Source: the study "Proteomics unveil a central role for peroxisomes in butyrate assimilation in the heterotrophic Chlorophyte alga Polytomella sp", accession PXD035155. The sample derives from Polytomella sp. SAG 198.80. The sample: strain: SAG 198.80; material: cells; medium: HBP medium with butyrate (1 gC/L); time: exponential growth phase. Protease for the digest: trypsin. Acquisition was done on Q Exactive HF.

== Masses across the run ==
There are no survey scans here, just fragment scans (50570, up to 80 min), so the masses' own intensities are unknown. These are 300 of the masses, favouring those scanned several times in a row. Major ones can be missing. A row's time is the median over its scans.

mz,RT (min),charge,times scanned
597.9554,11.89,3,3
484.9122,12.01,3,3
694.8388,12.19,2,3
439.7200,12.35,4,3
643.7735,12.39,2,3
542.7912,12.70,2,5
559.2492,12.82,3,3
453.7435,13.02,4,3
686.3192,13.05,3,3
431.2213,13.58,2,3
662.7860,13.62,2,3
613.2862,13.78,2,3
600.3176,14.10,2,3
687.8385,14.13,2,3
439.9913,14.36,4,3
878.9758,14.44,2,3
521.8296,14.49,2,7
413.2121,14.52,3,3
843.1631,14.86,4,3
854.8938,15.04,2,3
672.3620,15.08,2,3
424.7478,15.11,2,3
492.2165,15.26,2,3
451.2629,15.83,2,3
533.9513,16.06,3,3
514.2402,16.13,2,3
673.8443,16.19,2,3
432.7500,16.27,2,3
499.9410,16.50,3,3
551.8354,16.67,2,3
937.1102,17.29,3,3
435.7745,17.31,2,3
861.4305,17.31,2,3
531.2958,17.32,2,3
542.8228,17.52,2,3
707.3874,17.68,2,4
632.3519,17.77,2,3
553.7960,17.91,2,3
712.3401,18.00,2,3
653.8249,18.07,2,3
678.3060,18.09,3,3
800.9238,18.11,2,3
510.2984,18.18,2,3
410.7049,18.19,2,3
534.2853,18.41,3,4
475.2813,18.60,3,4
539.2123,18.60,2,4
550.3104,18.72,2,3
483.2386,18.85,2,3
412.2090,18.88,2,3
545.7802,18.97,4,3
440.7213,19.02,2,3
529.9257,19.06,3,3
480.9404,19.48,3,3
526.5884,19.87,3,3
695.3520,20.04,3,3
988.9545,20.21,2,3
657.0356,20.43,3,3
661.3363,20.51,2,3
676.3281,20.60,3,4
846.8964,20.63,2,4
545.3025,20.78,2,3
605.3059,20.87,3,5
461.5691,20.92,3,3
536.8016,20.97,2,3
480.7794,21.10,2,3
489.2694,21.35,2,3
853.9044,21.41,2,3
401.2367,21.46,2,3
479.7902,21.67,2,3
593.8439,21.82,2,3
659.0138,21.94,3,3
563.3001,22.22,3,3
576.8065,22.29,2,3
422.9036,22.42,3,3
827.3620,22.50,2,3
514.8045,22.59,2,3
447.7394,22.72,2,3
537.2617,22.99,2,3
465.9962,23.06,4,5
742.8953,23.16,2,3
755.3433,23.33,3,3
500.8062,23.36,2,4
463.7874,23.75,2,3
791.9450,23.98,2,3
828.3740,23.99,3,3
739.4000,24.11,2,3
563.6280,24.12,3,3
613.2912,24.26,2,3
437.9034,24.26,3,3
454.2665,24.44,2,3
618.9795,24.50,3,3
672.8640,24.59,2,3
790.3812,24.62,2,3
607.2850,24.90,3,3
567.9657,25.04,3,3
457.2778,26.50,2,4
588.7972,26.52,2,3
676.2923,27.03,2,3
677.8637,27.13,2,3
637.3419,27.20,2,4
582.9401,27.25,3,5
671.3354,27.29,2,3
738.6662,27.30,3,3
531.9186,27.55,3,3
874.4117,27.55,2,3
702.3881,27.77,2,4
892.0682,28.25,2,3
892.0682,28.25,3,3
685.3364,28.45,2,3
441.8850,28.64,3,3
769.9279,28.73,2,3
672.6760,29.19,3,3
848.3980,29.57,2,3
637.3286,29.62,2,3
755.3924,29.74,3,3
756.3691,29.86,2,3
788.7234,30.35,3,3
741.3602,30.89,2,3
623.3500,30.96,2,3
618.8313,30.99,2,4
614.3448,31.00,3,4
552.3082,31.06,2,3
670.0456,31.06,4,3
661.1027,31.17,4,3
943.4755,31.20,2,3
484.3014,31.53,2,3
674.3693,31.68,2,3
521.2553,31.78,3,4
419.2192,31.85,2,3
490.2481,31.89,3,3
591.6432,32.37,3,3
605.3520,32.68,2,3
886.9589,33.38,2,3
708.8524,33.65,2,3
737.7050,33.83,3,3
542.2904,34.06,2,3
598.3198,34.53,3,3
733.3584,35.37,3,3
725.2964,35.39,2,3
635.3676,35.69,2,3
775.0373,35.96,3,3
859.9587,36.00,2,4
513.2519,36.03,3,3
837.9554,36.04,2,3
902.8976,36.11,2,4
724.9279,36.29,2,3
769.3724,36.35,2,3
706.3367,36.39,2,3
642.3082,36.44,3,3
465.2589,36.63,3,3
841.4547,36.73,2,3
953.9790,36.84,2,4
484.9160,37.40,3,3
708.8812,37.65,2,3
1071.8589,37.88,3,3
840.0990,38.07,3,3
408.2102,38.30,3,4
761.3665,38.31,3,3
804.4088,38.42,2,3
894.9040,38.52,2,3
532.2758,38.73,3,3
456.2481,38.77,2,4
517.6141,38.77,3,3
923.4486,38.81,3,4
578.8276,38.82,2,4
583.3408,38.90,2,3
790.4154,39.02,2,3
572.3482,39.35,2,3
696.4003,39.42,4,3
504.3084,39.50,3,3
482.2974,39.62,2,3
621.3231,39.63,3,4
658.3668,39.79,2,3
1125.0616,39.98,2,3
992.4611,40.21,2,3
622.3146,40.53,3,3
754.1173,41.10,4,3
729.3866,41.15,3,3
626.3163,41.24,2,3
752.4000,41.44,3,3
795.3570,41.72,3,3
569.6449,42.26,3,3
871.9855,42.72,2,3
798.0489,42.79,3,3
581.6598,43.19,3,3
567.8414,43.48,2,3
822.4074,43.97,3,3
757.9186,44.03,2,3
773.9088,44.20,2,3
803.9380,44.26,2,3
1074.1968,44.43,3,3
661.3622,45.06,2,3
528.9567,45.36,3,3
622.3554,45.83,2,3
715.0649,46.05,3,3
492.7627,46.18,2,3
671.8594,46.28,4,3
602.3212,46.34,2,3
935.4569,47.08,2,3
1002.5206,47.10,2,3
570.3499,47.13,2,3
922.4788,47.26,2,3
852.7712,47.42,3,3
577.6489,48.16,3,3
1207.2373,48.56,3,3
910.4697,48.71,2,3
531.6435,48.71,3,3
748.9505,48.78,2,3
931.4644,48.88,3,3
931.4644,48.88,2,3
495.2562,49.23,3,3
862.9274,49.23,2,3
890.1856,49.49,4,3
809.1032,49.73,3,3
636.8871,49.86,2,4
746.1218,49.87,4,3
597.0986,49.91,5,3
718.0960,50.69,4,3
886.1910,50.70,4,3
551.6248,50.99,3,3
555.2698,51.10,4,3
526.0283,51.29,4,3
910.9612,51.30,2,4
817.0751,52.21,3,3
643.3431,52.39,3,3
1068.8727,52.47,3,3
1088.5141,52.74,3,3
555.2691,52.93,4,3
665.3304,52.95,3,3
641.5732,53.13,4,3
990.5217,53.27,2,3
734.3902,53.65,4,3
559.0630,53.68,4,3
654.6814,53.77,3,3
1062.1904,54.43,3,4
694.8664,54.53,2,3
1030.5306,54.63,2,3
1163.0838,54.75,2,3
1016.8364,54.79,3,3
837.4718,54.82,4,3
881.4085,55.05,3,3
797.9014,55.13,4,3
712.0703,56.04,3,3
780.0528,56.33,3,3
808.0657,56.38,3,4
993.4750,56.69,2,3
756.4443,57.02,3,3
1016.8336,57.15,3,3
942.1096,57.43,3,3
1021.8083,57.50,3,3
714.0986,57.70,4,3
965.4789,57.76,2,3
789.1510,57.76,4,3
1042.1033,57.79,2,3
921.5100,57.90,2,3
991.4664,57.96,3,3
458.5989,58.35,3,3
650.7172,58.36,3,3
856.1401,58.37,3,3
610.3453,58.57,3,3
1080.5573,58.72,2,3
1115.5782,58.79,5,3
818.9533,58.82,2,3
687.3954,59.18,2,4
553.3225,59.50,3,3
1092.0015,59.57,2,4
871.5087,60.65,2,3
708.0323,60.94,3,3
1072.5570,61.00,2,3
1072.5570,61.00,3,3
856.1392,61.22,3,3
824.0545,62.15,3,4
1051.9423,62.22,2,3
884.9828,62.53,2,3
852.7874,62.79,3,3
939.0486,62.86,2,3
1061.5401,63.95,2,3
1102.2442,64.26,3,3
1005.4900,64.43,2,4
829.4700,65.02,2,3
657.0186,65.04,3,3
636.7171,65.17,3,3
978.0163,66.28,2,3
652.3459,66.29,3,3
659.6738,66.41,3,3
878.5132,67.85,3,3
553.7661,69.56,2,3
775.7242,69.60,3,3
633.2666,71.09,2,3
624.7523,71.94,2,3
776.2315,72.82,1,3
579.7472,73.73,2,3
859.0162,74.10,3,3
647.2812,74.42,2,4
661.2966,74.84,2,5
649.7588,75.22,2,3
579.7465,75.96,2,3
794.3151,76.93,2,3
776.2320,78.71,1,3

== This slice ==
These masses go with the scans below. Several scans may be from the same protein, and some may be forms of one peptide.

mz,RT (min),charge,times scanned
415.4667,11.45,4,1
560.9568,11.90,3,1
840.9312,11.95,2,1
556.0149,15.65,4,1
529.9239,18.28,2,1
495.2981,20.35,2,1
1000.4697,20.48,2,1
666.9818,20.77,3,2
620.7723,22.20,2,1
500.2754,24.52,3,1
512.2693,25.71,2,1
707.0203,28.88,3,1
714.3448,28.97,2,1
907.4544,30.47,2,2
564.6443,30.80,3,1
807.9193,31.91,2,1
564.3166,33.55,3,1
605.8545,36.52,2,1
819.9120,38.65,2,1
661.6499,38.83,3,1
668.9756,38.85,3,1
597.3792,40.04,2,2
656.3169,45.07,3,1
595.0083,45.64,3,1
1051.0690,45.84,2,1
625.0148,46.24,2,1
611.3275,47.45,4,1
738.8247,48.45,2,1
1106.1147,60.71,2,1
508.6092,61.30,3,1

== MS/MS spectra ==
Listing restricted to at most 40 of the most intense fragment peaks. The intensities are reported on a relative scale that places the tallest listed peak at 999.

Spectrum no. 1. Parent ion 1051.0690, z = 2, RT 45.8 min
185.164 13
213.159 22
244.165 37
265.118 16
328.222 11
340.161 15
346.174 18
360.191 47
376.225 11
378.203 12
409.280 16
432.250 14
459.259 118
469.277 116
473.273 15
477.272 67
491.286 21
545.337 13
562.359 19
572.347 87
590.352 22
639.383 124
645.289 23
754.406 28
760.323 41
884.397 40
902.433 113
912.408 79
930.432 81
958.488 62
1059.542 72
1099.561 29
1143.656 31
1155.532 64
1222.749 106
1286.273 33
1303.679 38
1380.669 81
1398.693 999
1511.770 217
Candidate: LVYTILPNQTGFDGLPQPK [very strong]
Protein: Large ribosomal subunit protein uL5 C-terminal domain-containing protein (PPAR00522_LOCUS4088, A0A7S0UNN3, Polytomella parva)
What each peak is:
* 244.17 = y2
* 469.28 = y4
* 639.38 = y6
* 754.41 = y7
* 958.49 = y9
* 1059.54 = y10
* 1398.69 = y13
* 1511.77 = y14
* 213.16 = b2
* 376.23 = b3
* 477.27 = b4
* 590.35 = b5
* 1143.66 = b10
* 1380.67 = y13-18
* 459.26 = b4-18
* 572.35 = b5-18
* 185.16 = a2
* 562.36 = a5
* 265.12 = YT internal
* 328.22 = TIL internal
* 340.16 = PNQ internal
* 360.19 = YTI-18 internal
* 378.20 = YTI internal
* 491.29 = YTIL internal

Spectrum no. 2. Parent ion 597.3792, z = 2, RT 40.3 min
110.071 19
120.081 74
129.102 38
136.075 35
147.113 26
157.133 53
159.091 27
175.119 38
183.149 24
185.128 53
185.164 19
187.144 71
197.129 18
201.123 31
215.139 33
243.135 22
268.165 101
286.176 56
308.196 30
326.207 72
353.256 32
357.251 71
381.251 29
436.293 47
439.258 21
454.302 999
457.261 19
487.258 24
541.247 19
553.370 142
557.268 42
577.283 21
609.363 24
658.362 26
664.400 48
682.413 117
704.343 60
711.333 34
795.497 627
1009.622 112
Candidate: TLLADLPPLLK [moderate]; alternatively TLALDLPPLLK [very weak]; alternatively TLLALDPPLLK [very weak]
Two adjacent residues could be the other way round.
Protein: Uncharacterized protein (PPAR00522_LOCUS15709, A0A7S0VAV3, Polytomella parva), if the peptide is right
What each peak is for the first candidate:
* 147.11 = y1
* 795.50 = y7
* 215.14 = b2
* 129.10 = y1-18
* 197.13 = b2-18
* 381.25 = b4-18
* 609.36 = b6-18
* 187.14 = a2
* 308.20 = LPP internal

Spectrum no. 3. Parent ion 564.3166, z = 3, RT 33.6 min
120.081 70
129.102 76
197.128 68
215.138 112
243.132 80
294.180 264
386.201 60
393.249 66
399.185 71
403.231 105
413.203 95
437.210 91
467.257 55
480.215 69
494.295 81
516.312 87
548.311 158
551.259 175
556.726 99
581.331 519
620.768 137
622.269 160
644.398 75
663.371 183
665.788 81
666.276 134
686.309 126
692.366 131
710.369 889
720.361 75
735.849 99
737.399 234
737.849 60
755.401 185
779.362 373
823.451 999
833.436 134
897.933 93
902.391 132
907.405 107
Candidate: EINKVNGIIESTVFK [very strong]
Protein: phosphoglycerate dehydrogenase (A6XGS4, Polytomella parva)
What each peak is:
* 294.18 = y2
* 393.25 = y3
* 197.13 = y3^2
* 494.30 = y4
* 581.33 = y5
* 710.37 = y6
* 823.45 = y7
* 243.13 = b2
* 755.40 = b7
* 129.10 = y1-18
* 692.37 = y6-18
* 467.26 = b4-18
* 737.40 = b7-18
* 215.14 = a2
* 120.08 = imm(F)

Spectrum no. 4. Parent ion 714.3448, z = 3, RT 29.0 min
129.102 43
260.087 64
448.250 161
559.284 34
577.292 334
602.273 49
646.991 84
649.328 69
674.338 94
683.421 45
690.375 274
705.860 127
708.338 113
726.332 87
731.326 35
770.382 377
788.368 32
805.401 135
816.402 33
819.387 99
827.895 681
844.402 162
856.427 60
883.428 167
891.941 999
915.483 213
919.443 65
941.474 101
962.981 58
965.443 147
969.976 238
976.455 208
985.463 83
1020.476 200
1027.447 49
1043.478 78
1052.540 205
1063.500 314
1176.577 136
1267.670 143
Candidate: unidentified

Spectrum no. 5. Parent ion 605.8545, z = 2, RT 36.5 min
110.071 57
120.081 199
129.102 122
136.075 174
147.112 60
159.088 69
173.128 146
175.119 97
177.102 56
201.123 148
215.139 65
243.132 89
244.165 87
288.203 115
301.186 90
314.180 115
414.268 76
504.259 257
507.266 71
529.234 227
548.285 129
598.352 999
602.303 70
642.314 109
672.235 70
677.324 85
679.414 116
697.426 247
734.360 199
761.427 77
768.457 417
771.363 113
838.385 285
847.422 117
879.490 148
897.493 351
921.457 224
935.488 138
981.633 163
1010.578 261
Candidate: SLLEAVPSLGPK [very strong]
Protein: cyclin-dependent kinase (PPAR00522_LOCUS14842, A0A7S0YK75, Polytomella parva)
What each peak is:
* 147.11 = y1
* 244.17 = y2
* 301.19 = y3
* 414.27 = y4
* 598.35 = y6
* 697.43 = y7
* 768.46 = y8
* 897.49 = y9
* 1010.58 = y10
* 201.12 = b2
* 129.10 = y1-18
* 679.41 = y7-18
* 879.49 = y9-18
* 173.13 = a2
* 215.14 = LE-28 internal
* 243.13 = LE internal

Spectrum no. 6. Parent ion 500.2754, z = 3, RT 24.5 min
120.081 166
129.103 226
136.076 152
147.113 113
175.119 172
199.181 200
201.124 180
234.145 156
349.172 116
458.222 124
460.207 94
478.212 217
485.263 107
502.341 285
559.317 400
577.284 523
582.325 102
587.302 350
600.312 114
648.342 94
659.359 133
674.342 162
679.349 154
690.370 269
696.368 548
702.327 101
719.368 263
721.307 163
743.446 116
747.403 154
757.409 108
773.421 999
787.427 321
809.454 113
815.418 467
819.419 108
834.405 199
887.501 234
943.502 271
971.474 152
Candidate: DLKPQNLLVEDSK [very strong]
Protein: cyclin-dependent kinase (PPAR00522_LOCUS17380, A0A7S0YKV0, Polytomella parva)
What each peak is:
* 147.11 = y1
* 234.15 = y2
* 349.17 = y3
* 478.21 = y4
* 577.28 = y5
* 690.37 = y6
* 582.33 = b5
* 696.37 = b6
* 809.45 = b7
* 129.10 = y1-18
* 460.21 = y4-18
* 201.12 = a2

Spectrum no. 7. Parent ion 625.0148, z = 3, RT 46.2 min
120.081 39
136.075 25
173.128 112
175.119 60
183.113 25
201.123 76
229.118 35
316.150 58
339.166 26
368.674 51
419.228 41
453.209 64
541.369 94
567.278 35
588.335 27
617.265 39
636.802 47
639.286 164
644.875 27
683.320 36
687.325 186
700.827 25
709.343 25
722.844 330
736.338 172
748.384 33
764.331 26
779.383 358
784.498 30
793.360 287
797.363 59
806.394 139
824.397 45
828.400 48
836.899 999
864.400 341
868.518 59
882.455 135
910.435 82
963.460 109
Candidate: EVQEVIDYLKDPALLK [strong]
Protein: AAA+ ATPase domain-containing protein (PPAR00522_LOCUS18300, A0A7S0VCJ1, Polytomella parva)
What each peak is:
* 541.37 = y5
* 784.50 = y7
* 588.34 = y10^2
* 644.88 = y11^2
* 229.12 = b2
* 339.17 = b3-18
* 567.28 = b5-18
* 201.12 = a2
* 136.08 = imm(Y)

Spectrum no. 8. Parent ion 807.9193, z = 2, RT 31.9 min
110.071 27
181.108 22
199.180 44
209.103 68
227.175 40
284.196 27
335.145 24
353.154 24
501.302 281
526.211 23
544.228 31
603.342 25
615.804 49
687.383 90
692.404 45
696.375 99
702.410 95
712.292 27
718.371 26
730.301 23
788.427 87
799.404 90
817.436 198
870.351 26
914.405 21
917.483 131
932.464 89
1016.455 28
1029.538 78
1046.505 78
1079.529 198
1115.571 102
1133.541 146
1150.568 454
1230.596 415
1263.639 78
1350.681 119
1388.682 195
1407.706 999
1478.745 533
Candidate: LLGTPSEETWPGVTK [very strong]
Protein: cyclin-dependent kinase (PPAR00522_LOCUS17380, A0A7S0YKV0, Polytomella parva)
What each peak is:
* 501.30 = y5
* 687.38 = y6
* 788.43 = y7
* 917.48 = y8
* 1046.51 = y9
* 1133.54 = y10
* 1230.60 = y11
* 615.80 = y11^2
* 1388.68 = y13
* 227.18 = b2
* 284.20 = b3
* 199.18 = a2
* 799.40 = precursor-17^2
* 544.23 = PSEET internal
* 730.30 = PSEETW internal
Likely interfering peptide: HAGSIAFDDVVEISR, 2+, precursor 808.41. Ions: b2 209.10, b4 353.15, y5 603.34, y6 702.41, y7 817.44, y8 932.46, y9 1079.53, y10 1150.57, y12 1350.68, y13 1407.71, y14 1478.75

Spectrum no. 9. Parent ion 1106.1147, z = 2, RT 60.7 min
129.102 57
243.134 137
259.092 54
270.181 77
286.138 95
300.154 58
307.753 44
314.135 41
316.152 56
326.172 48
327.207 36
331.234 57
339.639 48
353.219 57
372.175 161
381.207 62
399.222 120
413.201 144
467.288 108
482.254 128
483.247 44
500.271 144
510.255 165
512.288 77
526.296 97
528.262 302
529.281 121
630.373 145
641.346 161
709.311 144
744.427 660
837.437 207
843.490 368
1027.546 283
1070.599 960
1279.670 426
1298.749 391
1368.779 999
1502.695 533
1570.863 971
Candidate: GVLEEITTAQVNLVNADLLAK [strong]
Protein: phosphoglycerate dehydrogenase (A6XGS4, Polytomella parva)
What each peak is:
* 331.23 = y3
* 630.37 = y6
* 744.43 = y7
* 843.49 = y8
* 1368.78 = y13
* 1570.86 = y15
* 270.18 = b3
* 399.22 = b4
* 528.26 = b5
* 641.35 = b6
* 381.21 = b4-18
* 510.26 = b5-18
* 129.10 = a2
* 500.27 = a5
* 243.13 = LE internal
* 259.09 = EE internal
* 300.15 = ADL internal
* 372.18 = LEE internal

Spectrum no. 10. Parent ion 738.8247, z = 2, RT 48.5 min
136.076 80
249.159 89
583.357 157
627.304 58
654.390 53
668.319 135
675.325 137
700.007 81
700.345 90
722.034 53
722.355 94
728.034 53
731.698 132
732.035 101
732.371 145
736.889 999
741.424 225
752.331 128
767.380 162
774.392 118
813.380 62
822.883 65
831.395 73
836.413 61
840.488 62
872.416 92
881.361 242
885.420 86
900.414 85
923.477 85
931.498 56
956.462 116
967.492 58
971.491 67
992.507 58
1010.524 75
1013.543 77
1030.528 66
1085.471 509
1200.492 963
Candidate: YLDGFEWDEFR [strong]
Protein: Alpha,alpha-trehalose-phosphate synthase (UDP-forming) (PPAR00522_LOCUS19753, A0A7S0VJU0, Polytomella parva)
What each peak is:
* 752.33 = y5
* 1085.47 = y8
* 1200.49 = y9
* 249.16 = a2
* 136.08 = imm(Y)

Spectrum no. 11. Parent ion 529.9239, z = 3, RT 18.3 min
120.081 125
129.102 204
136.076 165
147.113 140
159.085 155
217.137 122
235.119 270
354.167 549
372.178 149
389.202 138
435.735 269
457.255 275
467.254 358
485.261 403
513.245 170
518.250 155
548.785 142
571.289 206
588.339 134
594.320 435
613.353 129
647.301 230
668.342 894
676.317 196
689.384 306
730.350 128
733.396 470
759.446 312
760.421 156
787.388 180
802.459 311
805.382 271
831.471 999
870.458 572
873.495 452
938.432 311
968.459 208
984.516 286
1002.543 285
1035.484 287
Candidate: IMMDKYHPGYFGK isolated at M+1 [moderate]
What each peak is:
* 147.11 = y1
* 571.29 = y5
* 668.34 = y6
* 968.46 = y8
* 548.79 = y9^2
* 129.10 = y1-18
* 217.14 = a2
* 120.08 = imm(F)
* 136.08 = imm(Y)

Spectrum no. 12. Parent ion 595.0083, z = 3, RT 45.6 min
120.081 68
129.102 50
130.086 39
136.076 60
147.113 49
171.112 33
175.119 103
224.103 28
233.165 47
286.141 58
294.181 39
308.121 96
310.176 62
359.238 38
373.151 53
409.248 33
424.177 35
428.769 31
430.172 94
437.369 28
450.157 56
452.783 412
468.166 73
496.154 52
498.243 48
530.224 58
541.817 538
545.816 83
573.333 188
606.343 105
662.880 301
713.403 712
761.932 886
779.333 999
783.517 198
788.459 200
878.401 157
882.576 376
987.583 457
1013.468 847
Candidate: IFPTLEPEGIELLRR [very strong]
Protein: cyclin-dependent kinase (PPAR00522_LOCUS17380, A0A7S0YKV0, Polytomella parva)
What each peak is:
* 175.12 = y1
* 428.77 = y7^2
* 541.82 = y9^2
* 606.34 = y10^2
* 662.88 = y11^2
* 713.40 = y12^2
* 761.93 = y13^2
* 233.17 = a2
* 120.08 = imm(F)

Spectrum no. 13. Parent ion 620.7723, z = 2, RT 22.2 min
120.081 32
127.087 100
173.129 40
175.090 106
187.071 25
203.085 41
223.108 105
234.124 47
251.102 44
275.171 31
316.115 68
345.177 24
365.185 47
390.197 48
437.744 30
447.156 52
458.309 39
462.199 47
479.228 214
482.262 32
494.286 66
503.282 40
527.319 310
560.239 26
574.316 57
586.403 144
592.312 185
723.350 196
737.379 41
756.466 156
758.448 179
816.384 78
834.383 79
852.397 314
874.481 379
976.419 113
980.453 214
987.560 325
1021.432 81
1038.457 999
Candidate: unknown

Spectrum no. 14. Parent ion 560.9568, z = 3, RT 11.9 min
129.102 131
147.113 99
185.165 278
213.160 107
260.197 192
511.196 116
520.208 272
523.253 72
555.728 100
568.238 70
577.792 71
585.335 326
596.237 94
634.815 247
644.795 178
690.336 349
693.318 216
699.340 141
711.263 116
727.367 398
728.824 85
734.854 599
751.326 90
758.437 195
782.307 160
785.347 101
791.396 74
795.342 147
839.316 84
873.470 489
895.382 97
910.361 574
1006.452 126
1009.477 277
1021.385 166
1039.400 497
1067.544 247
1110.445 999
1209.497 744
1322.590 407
Candidate: VLAENSGHDAQEAVIK [very strong]
Protein: T-complex protein 1 subunit zeta (PPAR00522_LOCUS15288, A0A7S0VF85, Polytomella parva)
What each peak is:
* 147.11 = y1
* 260.20 = y2
* 758.44 = y7
* 873.47 = y8
* 1067.54 = y10
* 577.79 = y11^2
* 634.82 = y12^2
* 699.34 = y13^2
* 734.85 = y14^2
* 791.40 = y15^2
* 213.16 = b2
* 1322.59 = b13
* 129.10 = y1-18
* 690.34 = y13-18^2
* 185.17 = a2

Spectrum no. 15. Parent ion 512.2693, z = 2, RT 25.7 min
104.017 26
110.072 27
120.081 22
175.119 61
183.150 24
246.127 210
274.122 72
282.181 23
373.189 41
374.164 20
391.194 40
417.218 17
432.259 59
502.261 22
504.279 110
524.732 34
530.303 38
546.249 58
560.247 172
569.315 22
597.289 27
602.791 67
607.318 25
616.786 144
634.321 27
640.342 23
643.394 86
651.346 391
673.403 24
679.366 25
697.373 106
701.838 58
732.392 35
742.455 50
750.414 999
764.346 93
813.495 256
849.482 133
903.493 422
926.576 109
Candidate: C[Carbamidomethyl]LVSFELR [weak]
Protein: Calmodulin-lysine N-methyltransferase (PPAR00522_LOCUS2528, A0A7S0UM45, Polytomella parva), if the peptide is right
What each peak is:
* 175.12 = y1
* 651.35 = y5
* 750.41 = y6
* 274.12 = b2
* 373.19 = b3
* 634.32 = y5-17
* 246.13 = a2
* 120.08 = imm(F)

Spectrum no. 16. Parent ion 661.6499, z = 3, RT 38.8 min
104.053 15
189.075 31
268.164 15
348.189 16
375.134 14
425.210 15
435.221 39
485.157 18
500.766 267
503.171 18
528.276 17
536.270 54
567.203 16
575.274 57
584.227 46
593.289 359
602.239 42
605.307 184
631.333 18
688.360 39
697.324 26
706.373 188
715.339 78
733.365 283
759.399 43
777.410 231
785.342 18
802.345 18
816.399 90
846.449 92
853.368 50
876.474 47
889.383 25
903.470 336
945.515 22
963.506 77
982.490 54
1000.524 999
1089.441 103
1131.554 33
Candidate: SEGNDVLSSMSVALGTSNSK [very strong]
Protein: phosphoglycerate dehydrogenase (A6XGS4, Polytomella parva)
What each peak is:
* 348.19 = y3
* 435.22 = y4
* 536.27 = y5
* 593.29 = y6
* 706.37 = y7
* 777.41 = y8
* 876.47 = y9
* 963.51 = y10
* 503.17 = b5
* 602.24 = b6
* 715.34 = b7
* 802.35 = b8
* 889.38 = b9
* 575.27 = y6-18
* 688.36 = y7-18
* 759.40 = y8-18
* 945.52 = y10-18
* 485.16 = b5-18
* 584.23 = b6-18
* 697.32 = b7-18
* 785.34 = b8-17
* 1089.44 = b11-18
* 104.05 = imm(M)

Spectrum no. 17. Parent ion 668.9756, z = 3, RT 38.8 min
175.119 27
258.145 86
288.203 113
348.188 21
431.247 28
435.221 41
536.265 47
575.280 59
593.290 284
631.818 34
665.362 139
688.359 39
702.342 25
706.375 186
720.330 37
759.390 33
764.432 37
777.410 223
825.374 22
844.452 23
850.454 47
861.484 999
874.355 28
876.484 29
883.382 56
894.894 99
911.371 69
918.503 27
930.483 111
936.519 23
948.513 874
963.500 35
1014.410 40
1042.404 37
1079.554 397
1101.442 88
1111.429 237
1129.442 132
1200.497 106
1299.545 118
Candidate: SEGNDVLSSMSVALGTSNSK, carrying a sodium ion in place of a proton (+21.982 Da) at an undetermined site [weak]
Protein: phosphoglycerate dehydrogenase (A6XGS4, Polytomella parva), if the peptide is right
What each peak is:
* 348.19 = y3
* 435.22 = y4
* 536.27 = y5
* 593.29 = y6
* 706.38 = y7
* 777.41 = y8
* 876.48 = y9
* 963.50 = y10
* 911.37 = b9
* 1042.40 = b10
* 1129.44 = b11
* 1299.55 = b13
* 575.28 = y6-18
* 688.36 = y7-18
* 759.39 = y8-18
* 1111.43 = b11-18
* 883.38 = a9
* 1101.44 = a11
* 258.15 = SVA internal

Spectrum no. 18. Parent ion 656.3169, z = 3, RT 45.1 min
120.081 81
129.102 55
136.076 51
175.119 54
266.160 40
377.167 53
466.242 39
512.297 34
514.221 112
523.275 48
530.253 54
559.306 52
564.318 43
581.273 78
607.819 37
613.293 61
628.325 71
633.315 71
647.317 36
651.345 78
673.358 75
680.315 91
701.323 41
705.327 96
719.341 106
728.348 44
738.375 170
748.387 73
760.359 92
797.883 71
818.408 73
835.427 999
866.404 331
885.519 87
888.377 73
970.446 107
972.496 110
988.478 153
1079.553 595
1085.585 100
Candidate: C[Carbamidomethyl]GIFLHC[Carbamidomethyl]PFPSSEIFR [strong]
Protein: Alpha,alpha-trehalose-phosphate synthase (UDP-forming) (PPAR00522_LOCUS19753, A0A7S0VJU0, Polytomella parva)
What each peak is:
* 175.12 = y1
* 564.32 = y4
* 651.35 = y5
* 738.38 = y6
* 835.43 = y7
* 1079.55 = y9
* 728.35 = b6
* 888.38 = b7
* 818.41 = y7-17
* 680.32 = y11-17^2
* 120.08 = imm(F)

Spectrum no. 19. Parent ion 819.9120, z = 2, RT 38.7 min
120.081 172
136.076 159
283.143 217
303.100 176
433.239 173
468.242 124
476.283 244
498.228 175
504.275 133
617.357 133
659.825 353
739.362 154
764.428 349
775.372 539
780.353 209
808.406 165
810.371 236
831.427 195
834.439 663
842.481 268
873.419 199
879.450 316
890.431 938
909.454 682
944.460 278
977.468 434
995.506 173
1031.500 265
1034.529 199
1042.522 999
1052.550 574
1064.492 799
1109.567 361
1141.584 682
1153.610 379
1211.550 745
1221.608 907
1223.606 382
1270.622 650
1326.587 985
Candidate: [Acetyl]-MELNSLGLGDKYEK [weak]
Protein: cyclin-dependent kinase (PPAR00522_LOCUS14842, A0A7S0YK75, Polytomella parva), if the peptide is right
What each peak is:
* 739.36 = y6
* 909.45 = y8
* 1109.57 = y10
* 1223.61 = y11
* 303.10 = b2
* 136.08 = imm(Y)

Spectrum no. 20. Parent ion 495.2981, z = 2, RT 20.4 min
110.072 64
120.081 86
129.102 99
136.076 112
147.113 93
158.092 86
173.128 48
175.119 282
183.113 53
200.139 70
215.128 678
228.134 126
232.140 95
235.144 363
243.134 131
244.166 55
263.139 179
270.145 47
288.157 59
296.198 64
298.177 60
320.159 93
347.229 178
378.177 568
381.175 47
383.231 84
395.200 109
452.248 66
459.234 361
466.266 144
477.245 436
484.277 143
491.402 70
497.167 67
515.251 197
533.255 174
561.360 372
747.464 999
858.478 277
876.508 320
Candidate: LESVTLTVK [very strong]
Protein: Large ribosomal subunit protein uL5 C-terminal domain-containing protein (PPAR00522_LOCUS4088, A0A7S0UNN3, Polytomella parva)
What each peak is:
* 147.11 = y1
* 347.23 = y3
* 561.36 = y5
* 747.46 = y7
* 876.51 = y8
* 243.13 = b2
* 129.10 = y1-18
* 270.15 = SVT-18 internal
* 288.16 = SVT internal

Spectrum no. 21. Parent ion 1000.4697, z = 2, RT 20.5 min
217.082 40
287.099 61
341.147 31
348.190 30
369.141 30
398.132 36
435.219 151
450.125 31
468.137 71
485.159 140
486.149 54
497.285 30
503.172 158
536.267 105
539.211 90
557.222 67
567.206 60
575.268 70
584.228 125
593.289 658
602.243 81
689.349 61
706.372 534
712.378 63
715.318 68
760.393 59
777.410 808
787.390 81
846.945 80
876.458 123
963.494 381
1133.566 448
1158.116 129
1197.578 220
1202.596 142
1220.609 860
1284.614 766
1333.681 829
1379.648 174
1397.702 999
Candidate: SEGNDVLSSM[Oxidation]SVALGTSNSK isolated at M+1 [very strong]
Protein: phosphoglycerate dehydrogenase (A6XGS4, Polytomella parva)
What each peak is:
* 348.19 = y3
* 435.22 = y4
* 536.27 = y5
* 593.29 = y6
* 706.37 = y7
* 777.41 = y8
* 1197.58 = y12
* 1284.61 = y13
* 1397.70 = y14
* 217.08 = b2
* 503.17 = b5
* 602.24 = b6
* 715.32 = b7
* 689.35 = y7-17
* 1220.61 = y13-64
* 485.16 = b5-18
* 486.15 = b5-17
* 584.23 = b6-18
* 287.10 = GND internal

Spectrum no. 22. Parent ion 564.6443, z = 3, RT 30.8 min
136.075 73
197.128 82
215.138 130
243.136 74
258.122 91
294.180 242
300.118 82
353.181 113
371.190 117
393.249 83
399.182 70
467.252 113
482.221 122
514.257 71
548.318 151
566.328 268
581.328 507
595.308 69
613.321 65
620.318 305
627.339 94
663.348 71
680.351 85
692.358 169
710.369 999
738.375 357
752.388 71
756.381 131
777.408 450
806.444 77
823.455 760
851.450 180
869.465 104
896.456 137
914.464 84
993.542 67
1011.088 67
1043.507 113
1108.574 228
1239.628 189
Against scan 3, this peptide measures about 0.98 Da heavier. The peaks in common include scan 3's b2, y2, y3, y3^2, y5, y6 and y7. Moved by the same mass: scan 3's b7 to 756.38.
Candidate: EINKVN[Deamidated]GIIESTVFK [very strong]
Protein: phosphoglycerate dehydrogenase (A6XGS4, Polytomella parva)
What each peak is:
* 294.18 = y2
* 393.25 = y3
* 197.13 = y3^2
* 581.33 = y5
* 710.37 = y6
* 823.46 = y7
* 1108.57 = y10
* 243.14 = b2
* 756.38 = b7
* 869.47 = b8
* 692.36 = y6-18
* 467.25 = b4-18
* 566.33 = b5-18
* 738.38 = b7-18
* 851.45 = b8-18
* 215.14 = a2

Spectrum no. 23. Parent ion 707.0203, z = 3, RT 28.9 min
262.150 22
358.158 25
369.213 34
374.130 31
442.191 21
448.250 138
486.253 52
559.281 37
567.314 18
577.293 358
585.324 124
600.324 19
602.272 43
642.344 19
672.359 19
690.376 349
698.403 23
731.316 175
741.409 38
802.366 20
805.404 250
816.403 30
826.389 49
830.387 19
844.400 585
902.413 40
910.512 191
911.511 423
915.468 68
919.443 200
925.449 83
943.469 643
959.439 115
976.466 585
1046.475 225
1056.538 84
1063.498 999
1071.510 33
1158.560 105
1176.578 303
Candidate: SDGVKDELVLSGNDIESVSR [very strong]
Protein: Large ribosomal subunit protein uL6 alpha-beta domain-containing protein (PPAR00522_LOCUS15896, A0A6U0XEJ6, Polytomella parva)
What each peak is:
* 262.15 = y2
* 448.25 = y4
* 577.29 = y5
* 690.38 = y6
* 805.40 = y7
* 919.44 = y8
* 976.47 = y9
* 1063.50 = y10
* 1176.58 = y11
* 602.27 = b6
* 731.32 = b7
* 844.40 = b8
* 943.47 = b9
* 559.28 = y5-18
* 672.36 = y6-18
* 902.41 = y8-17
* 959.44 = y9-17
* 1046.48 = y10-17
* 1158.56 = y11-18
* 826.39 = b8-18
* 925.45 = b9-18
* 816.40 = a8
* 915.47 = a9
* 358.16 = DEL internal
* 374.13 = SGND internal
* 486.25 = KDEL internal

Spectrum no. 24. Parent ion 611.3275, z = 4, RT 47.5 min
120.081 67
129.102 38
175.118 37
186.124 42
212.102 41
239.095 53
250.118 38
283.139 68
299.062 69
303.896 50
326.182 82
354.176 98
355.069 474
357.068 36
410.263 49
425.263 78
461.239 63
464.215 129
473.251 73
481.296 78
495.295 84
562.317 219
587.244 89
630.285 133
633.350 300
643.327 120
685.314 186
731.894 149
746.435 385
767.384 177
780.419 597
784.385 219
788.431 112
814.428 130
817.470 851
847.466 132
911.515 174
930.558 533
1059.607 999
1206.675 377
Candidate: NVLDDGAVVPGGAAFEIALAHHLR [very strong]
Protein: T-complex protein 1 subunit zeta (PPAR00522_LOCUS15288, A0A7S0VF85, Polytomella parva)
What each peak is:
* 175.12 = y1
* 425.26 = y3
* 562.32 = y4
* 633.35 = y5
* 746.44 = y6
* 817.47 = y7
* 930.56 = y8
* 1059.61 = y9
* 1206.68 = y10
* 731.89 = y14^2
* 780.42 = y15^2
* 685.31 = b7
* 784.39 = b8
* 186.12 = a2
* 212.10 = PGG internal
* 283.14 = PGGA internal
* 354.18 = PGGAA internal
* 461.24 = AFEI internal
* 120.08 = imm(F)

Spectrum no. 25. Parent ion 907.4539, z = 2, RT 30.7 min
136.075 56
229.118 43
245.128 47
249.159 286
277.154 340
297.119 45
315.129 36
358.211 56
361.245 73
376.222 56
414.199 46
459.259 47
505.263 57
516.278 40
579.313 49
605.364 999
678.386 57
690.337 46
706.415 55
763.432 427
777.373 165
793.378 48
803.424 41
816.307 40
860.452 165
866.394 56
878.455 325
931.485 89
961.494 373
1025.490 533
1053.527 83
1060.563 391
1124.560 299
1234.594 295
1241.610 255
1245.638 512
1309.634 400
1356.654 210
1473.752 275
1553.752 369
Candidate: IYVEGQVM[Oxidation]N[Deamidated]GTPFITK [very strong]
Protein: phosphoglycerate dehydrogenase (A6XGS4, Polytomella parva)
What each peak is:
* 361.25 = y3
* 605.36 = y5
* 706.42 = y6
* 763.43 = y7
* 878.46 = y8
* 1025.49 = y9
* 1124.56 = y10
* 1309.63 = y12
* 277.15 = b2
* 376.22 = b3
* 505.26 = b4
* 690.34 = b6
* 860.45 = y8-18
* 961.49 = y9-64
* 1060.56 = y10-64
* 1234.59 = y11-18
* 1245.64 = y12-64
* 1473.75 = y14-64
* 358.21 = b3-18
* 249.16 = a2
* 229.12 = VE internal
* 245.13 = PF internal
* 297.12 = EGQ-18 internal
* 315.13 = EGQ internal
* 414.20 = VEGQ internal
* 459.26 = TPFI internal
* 136.08 = imm(Y)

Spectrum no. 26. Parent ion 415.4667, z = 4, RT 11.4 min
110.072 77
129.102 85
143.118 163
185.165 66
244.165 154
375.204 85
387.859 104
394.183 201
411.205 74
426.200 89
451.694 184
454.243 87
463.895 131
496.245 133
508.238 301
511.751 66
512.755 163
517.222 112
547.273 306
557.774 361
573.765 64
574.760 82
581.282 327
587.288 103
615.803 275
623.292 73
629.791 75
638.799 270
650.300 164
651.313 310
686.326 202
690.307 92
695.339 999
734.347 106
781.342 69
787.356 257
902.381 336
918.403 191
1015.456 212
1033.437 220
Candidate: GLVLDHGSRHPDMPK [very strong]
Protein: T-complex protein 1 subunit zeta (PPAR00522_LOCUS15288, A0A7S0VF85, Polytomella parva)
What each peak is:
* 244.17 = y2
* 375.20 = y3
* 587.29 = y5
* 512.76 = y9^2
* 581.28 = y10^2
* 387.86 = y10^3
* 638.80 = y11^2
* 426.20 = y11^3
* 695.34 = y12^2
* 463.90 = y12^3
* 129.10 = y1-18
* 629.79 = y11-18^2
* 686.33 = y12-18^2
* 143.12 = a2
* 411.21 = precursor-17^4
* 110.07 = imm(H)

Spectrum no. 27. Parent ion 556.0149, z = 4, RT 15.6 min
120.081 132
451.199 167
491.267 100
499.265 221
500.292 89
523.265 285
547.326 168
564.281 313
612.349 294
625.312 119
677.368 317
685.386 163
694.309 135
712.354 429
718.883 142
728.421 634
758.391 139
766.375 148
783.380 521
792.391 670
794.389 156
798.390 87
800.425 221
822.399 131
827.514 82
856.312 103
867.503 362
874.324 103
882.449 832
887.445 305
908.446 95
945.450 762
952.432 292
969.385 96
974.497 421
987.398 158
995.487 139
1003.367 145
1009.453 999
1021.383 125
Candidate: FGSESHDSSSLLSSSTLSHQK [strong]
Protein: Alpha,alpha-trehalose-phosphate synthase (UDP-forming) (PPAR00522_LOCUS19753, A0A7S0VJU0, Polytomella parva)
What each peak is:
* 499.27 = y4
* 612.35 = y5
* 800.43 = y7
* 887.45 = y8
* 974.50 = y9
* 1021.38 = b10
* 1003.37 = b10-18
* 120.08 = imm(F)

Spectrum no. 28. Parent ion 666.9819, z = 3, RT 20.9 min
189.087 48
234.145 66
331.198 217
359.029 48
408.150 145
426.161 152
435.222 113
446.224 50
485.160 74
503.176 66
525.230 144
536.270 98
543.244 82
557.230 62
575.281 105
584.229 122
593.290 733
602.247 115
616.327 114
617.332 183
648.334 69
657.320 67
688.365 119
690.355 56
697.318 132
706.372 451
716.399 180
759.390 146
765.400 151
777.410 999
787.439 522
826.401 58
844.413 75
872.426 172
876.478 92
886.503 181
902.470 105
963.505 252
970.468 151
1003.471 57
Relative to scan 16, the neutral mass is about 16.00 Da heavier. The peaks in common include that scan's b6, y4, y5, y6, y7, y8, y9 and y10.
Candidate: SEGNDVLSSM[Oxidation]SVALGTSNSK [very strong]
Protein: phosphoglycerate dehydrogenase (A6XGS4, Polytomella parva)
What each peak is:
* 234.15 = y2
* 435.22 = y4
* 536.27 = y5
* 593.29 = y6
* 706.37 = y7
* 777.41 = y8
* 876.48 = y9
* 963.51 = y10
* 503.18 = b5
* 602.25 = b6
* 575.28 = y6-18
* 688.37 = y7-18
* 759.39 = y8-18
* 690.36 = y14-18^2
* 485.16 = b5-18
* 584.23 = b6-18
* 697.32 = b7-18
* 189.09 = a2

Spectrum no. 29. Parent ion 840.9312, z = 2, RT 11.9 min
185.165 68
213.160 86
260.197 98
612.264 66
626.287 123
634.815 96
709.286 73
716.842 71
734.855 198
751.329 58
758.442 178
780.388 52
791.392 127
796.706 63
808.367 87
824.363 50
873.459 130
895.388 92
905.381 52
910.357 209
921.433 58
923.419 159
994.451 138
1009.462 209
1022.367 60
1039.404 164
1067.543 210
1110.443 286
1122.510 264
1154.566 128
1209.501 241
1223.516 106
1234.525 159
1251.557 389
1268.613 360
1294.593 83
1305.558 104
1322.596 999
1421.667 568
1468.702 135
Same neutral mass as scan 14, in a different charge state and at about the same time. The peaks in common include that scan's b13, y2, y7, y8, y10, y12^2, y14^2 and y15^2.
Candidate: VLAENSGHDAQEAVIK [very strong]
Protein: T-complex protein 1 subunit zeta (PPAR00522_LOCUS15288, A0A7S0VF85, Polytomella parva)
What each peak is:
* 260.20 = y2
* 758.44 = y7
* 873.46 = y8
* 1067.54 = y10
* 1154.57 = y11
* 1268.61 = y12
* 634.82 = y12^2
* 1468.70 = y14
* 734.86 = y14^2
* 791.39 = y15^2
* 213.16 = b2
* 923.42 = b9
* 994.45 = b10
* 1122.51 = b11
* 1251.56 = b12
* 626.29 = b12^2
* 1322.60 = b13
* 1421.67 = b14
* 1234.53 = b12-17
* 1305.56 = b13-17
* 185.17 = a2
* 1294.59 = a13

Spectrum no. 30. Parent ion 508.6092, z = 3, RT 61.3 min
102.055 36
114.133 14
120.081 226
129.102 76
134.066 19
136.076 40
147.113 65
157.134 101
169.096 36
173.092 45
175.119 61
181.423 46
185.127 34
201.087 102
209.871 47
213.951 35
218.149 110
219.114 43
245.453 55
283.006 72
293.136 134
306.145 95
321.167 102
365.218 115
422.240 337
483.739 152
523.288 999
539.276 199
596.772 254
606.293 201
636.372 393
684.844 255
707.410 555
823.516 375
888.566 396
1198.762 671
Candidate: LGVEAFAEALTGFAK [very strong]
Protein: T-complex protein 1 subunit zeta (PPAR00522_LOCUS15288, A0A7S0VF85, Polytomella parva)
What each peak is:
* 147.11 = y1
* 218.15 = y2
* 365.22 = y3
* 422.24 = y4
* 523.29 = y5
* 636.37 = y6
* 707.41 = y7
* 129.10 = y1-18
* 157.13 = AL-28 internal
* 173.09 = EA-28 internal
* 185.13 = AL internal
* 201.09 = EA internal
* 219.11 = AF internal
* 306.15 = TGF internal
* 102.06 = imm(E)
* 120.08 = imm(F)

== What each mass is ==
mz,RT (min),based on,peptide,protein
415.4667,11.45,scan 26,GLVLDHGSRHPDMPK,T-complex protein 1 subunit zeta (A0A7S0VF85)
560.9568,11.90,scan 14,VLAENSGHDAQEAVIK,T-complex protein 1 subunit zeta (A0A7S0VF85)
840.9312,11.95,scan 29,VLAENSGHDAQEAVIK,T-complex protein 1 subunit zeta (A0A7S0VF85)
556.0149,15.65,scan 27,FGSESHDSSSLLSSSTLSHQK,"Alpha,alpha-trehalose-phosphate synthase (UDP-forming) (A0A7S0VJU0)"
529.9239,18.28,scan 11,IMMDKYHPGYFGK isolated at M+1 (uncertain),-
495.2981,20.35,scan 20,LESVTLTVK,Large ribosomal subunit protein uL5 C-terminal domain-containing protein (A0A7S0UNN3)
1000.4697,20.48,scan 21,SEGNDVLSSM[Oxidation]SVALGTSNSK isolated at M+1,phosphoglycerate dehydrogenase (A6XGS4)
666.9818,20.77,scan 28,SEGNDVLSSM[Oxidation]SVALGTSNSK,phosphoglycerate dehydrogenase (A6XGS4)
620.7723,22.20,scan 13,no label,-
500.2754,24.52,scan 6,DLKPQNLLVEDSK,cyclin-dependent kinase (A0A7S0YKV0)
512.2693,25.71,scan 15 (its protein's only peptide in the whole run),C[Carbamidomethyl]LVSFELR (uncertain),"Calmodulin-lysine N-methyltransferase (A0A7S0UM45), if the peptide is right (rests on one peptide)"
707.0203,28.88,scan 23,SDGVKDELVLSGNDIESVSR,Large ribosomal subunit protein uL6 alpha-beta domain-containing protein (A0A6U0XEJ6)
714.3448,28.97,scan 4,no label,-
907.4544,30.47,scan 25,IYVEGQVM[Oxidation]N[Deamidated]GTPFITK,phosphoglycerate dehydrogenase (A6XGS4)
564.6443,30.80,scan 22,EINKVN[Deamidated]GIIESTVFK,phosphoglycerate dehydrogenase (A6XGS4)
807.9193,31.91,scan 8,LLGTPSEETWPGVTK,cyclin-dependent kinase (A0A7S0YKV0)
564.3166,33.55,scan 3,EINKVNGIIESTVFK,phosphoglycerate dehydrogenase (A6XGS4)
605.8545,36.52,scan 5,SLLEAVPSLGPK,cyclin-dependent kinase (A0A7S0YK75)
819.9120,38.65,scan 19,[Acetyl]-MELNSLGLGDKYEK (uncertain),"cyclin-dependent kinase (A0A7S0YK75), if the peptide is right"
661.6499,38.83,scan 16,SEGNDVLSSMSVALGTSNSK,phosphoglycerate dehydrogenase (A6XGS4)
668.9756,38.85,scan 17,"SEGNDVLSSMSVALGTSNSK plus a sodium ion in place of a proton (+21.982 Da), site not determined (only a guess)","phosphoglycerate dehydrogenase (A6XGS4), if the peptide is right"
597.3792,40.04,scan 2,TLLADLPPLLK (uncertain),"Uncharacterized protein (A0A7S0VAV3), if the peptide is right"
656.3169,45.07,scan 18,C[Carbamidomethyl]GIFLHC[Carbamidomethyl]PFPSSEIFR,"Alpha,alpha-trehalose-phosphate synthase (UDP-forming) (A0A7S0VJU0)"
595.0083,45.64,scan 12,IFPTLEPEGIELLRR,cyclin-dependent kinase (A0A7S0YKV0)
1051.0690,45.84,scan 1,LVYTILPNQTGFDGLPQPK,Large ribosomal subunit protein uL5 C-terminal domain-containing protein (A0A7S0UNN3)
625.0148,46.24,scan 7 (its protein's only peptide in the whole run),EVQEVIDYLKDPALLK,AAA+ ATPase domain-containing protein (A0A7S0VCJ1) (rests on one peptide)
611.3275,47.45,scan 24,NVLDDGAVVPGGAAFEIALAHHLR,T-complex protein 1 subunit zeta (A0A7S0VF85)
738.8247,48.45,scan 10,YLDGFEWDEFR,"Alpha,alpha-trehalose-phosphate synthase (UDP-forming) (A0A7S0VJU0)"
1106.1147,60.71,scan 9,GVLEEITTAQVNLVNADLLAK,phosphoglycerate dehydrogenase (A6XGS4)
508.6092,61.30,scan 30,LGVEAFAEALTGFAK,T-complex protein 1 subunit zeta (A0A7S0VF85)

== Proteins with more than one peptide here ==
- Scans 1 and 20: 2 peptides of Large ribosomal subunit protein uL5 C-terminal domain-containing protein (PPAR00522_LOCUS4088, A0A7S0UNN3, Polytomella parva). These scans cover residues 94-102 and 166-184 of its 252 residues.
- Scans 3, 9, 16, 21, 22, 25 and 28: 4 peptides of phosphoglycerate dehydrogenase (A6XGS4, Polytomella parva). These scans cover residues 26-46, 59-78, 89-104 and 174-188 of its 191 residues. Scan 17 may belong here too.
- Scans 6, 8 and 12: 3 peptides of cyclin-dependent kinase (PPAR00522_LOCUS17380, A0A7S0YKV0, Polytomella parva). These scans cover residues 135-147, 228-242 and 260-274 of its 314 residues.
- Scans 10, 18 and 27: 3 peptides of Alpha,alpha-trehalose-phosphate synthase (UDP-forming) (PPAR00522_LOCUS19753, A0A7S0VJU0, Polytomella parva). These scans cover residues 216-231, 302-312 and 590-610 of its 950 residues.
- Scans 14, 24, 26, 29 and 30: 4 peptides of T-complex protein 1 subunit zeta (PPAR00522_LOCUS15288, A0A7S0VF85, Polytomella parva). These scans cover residues 210-224, 402-425 and 438-468 of its 533 residues.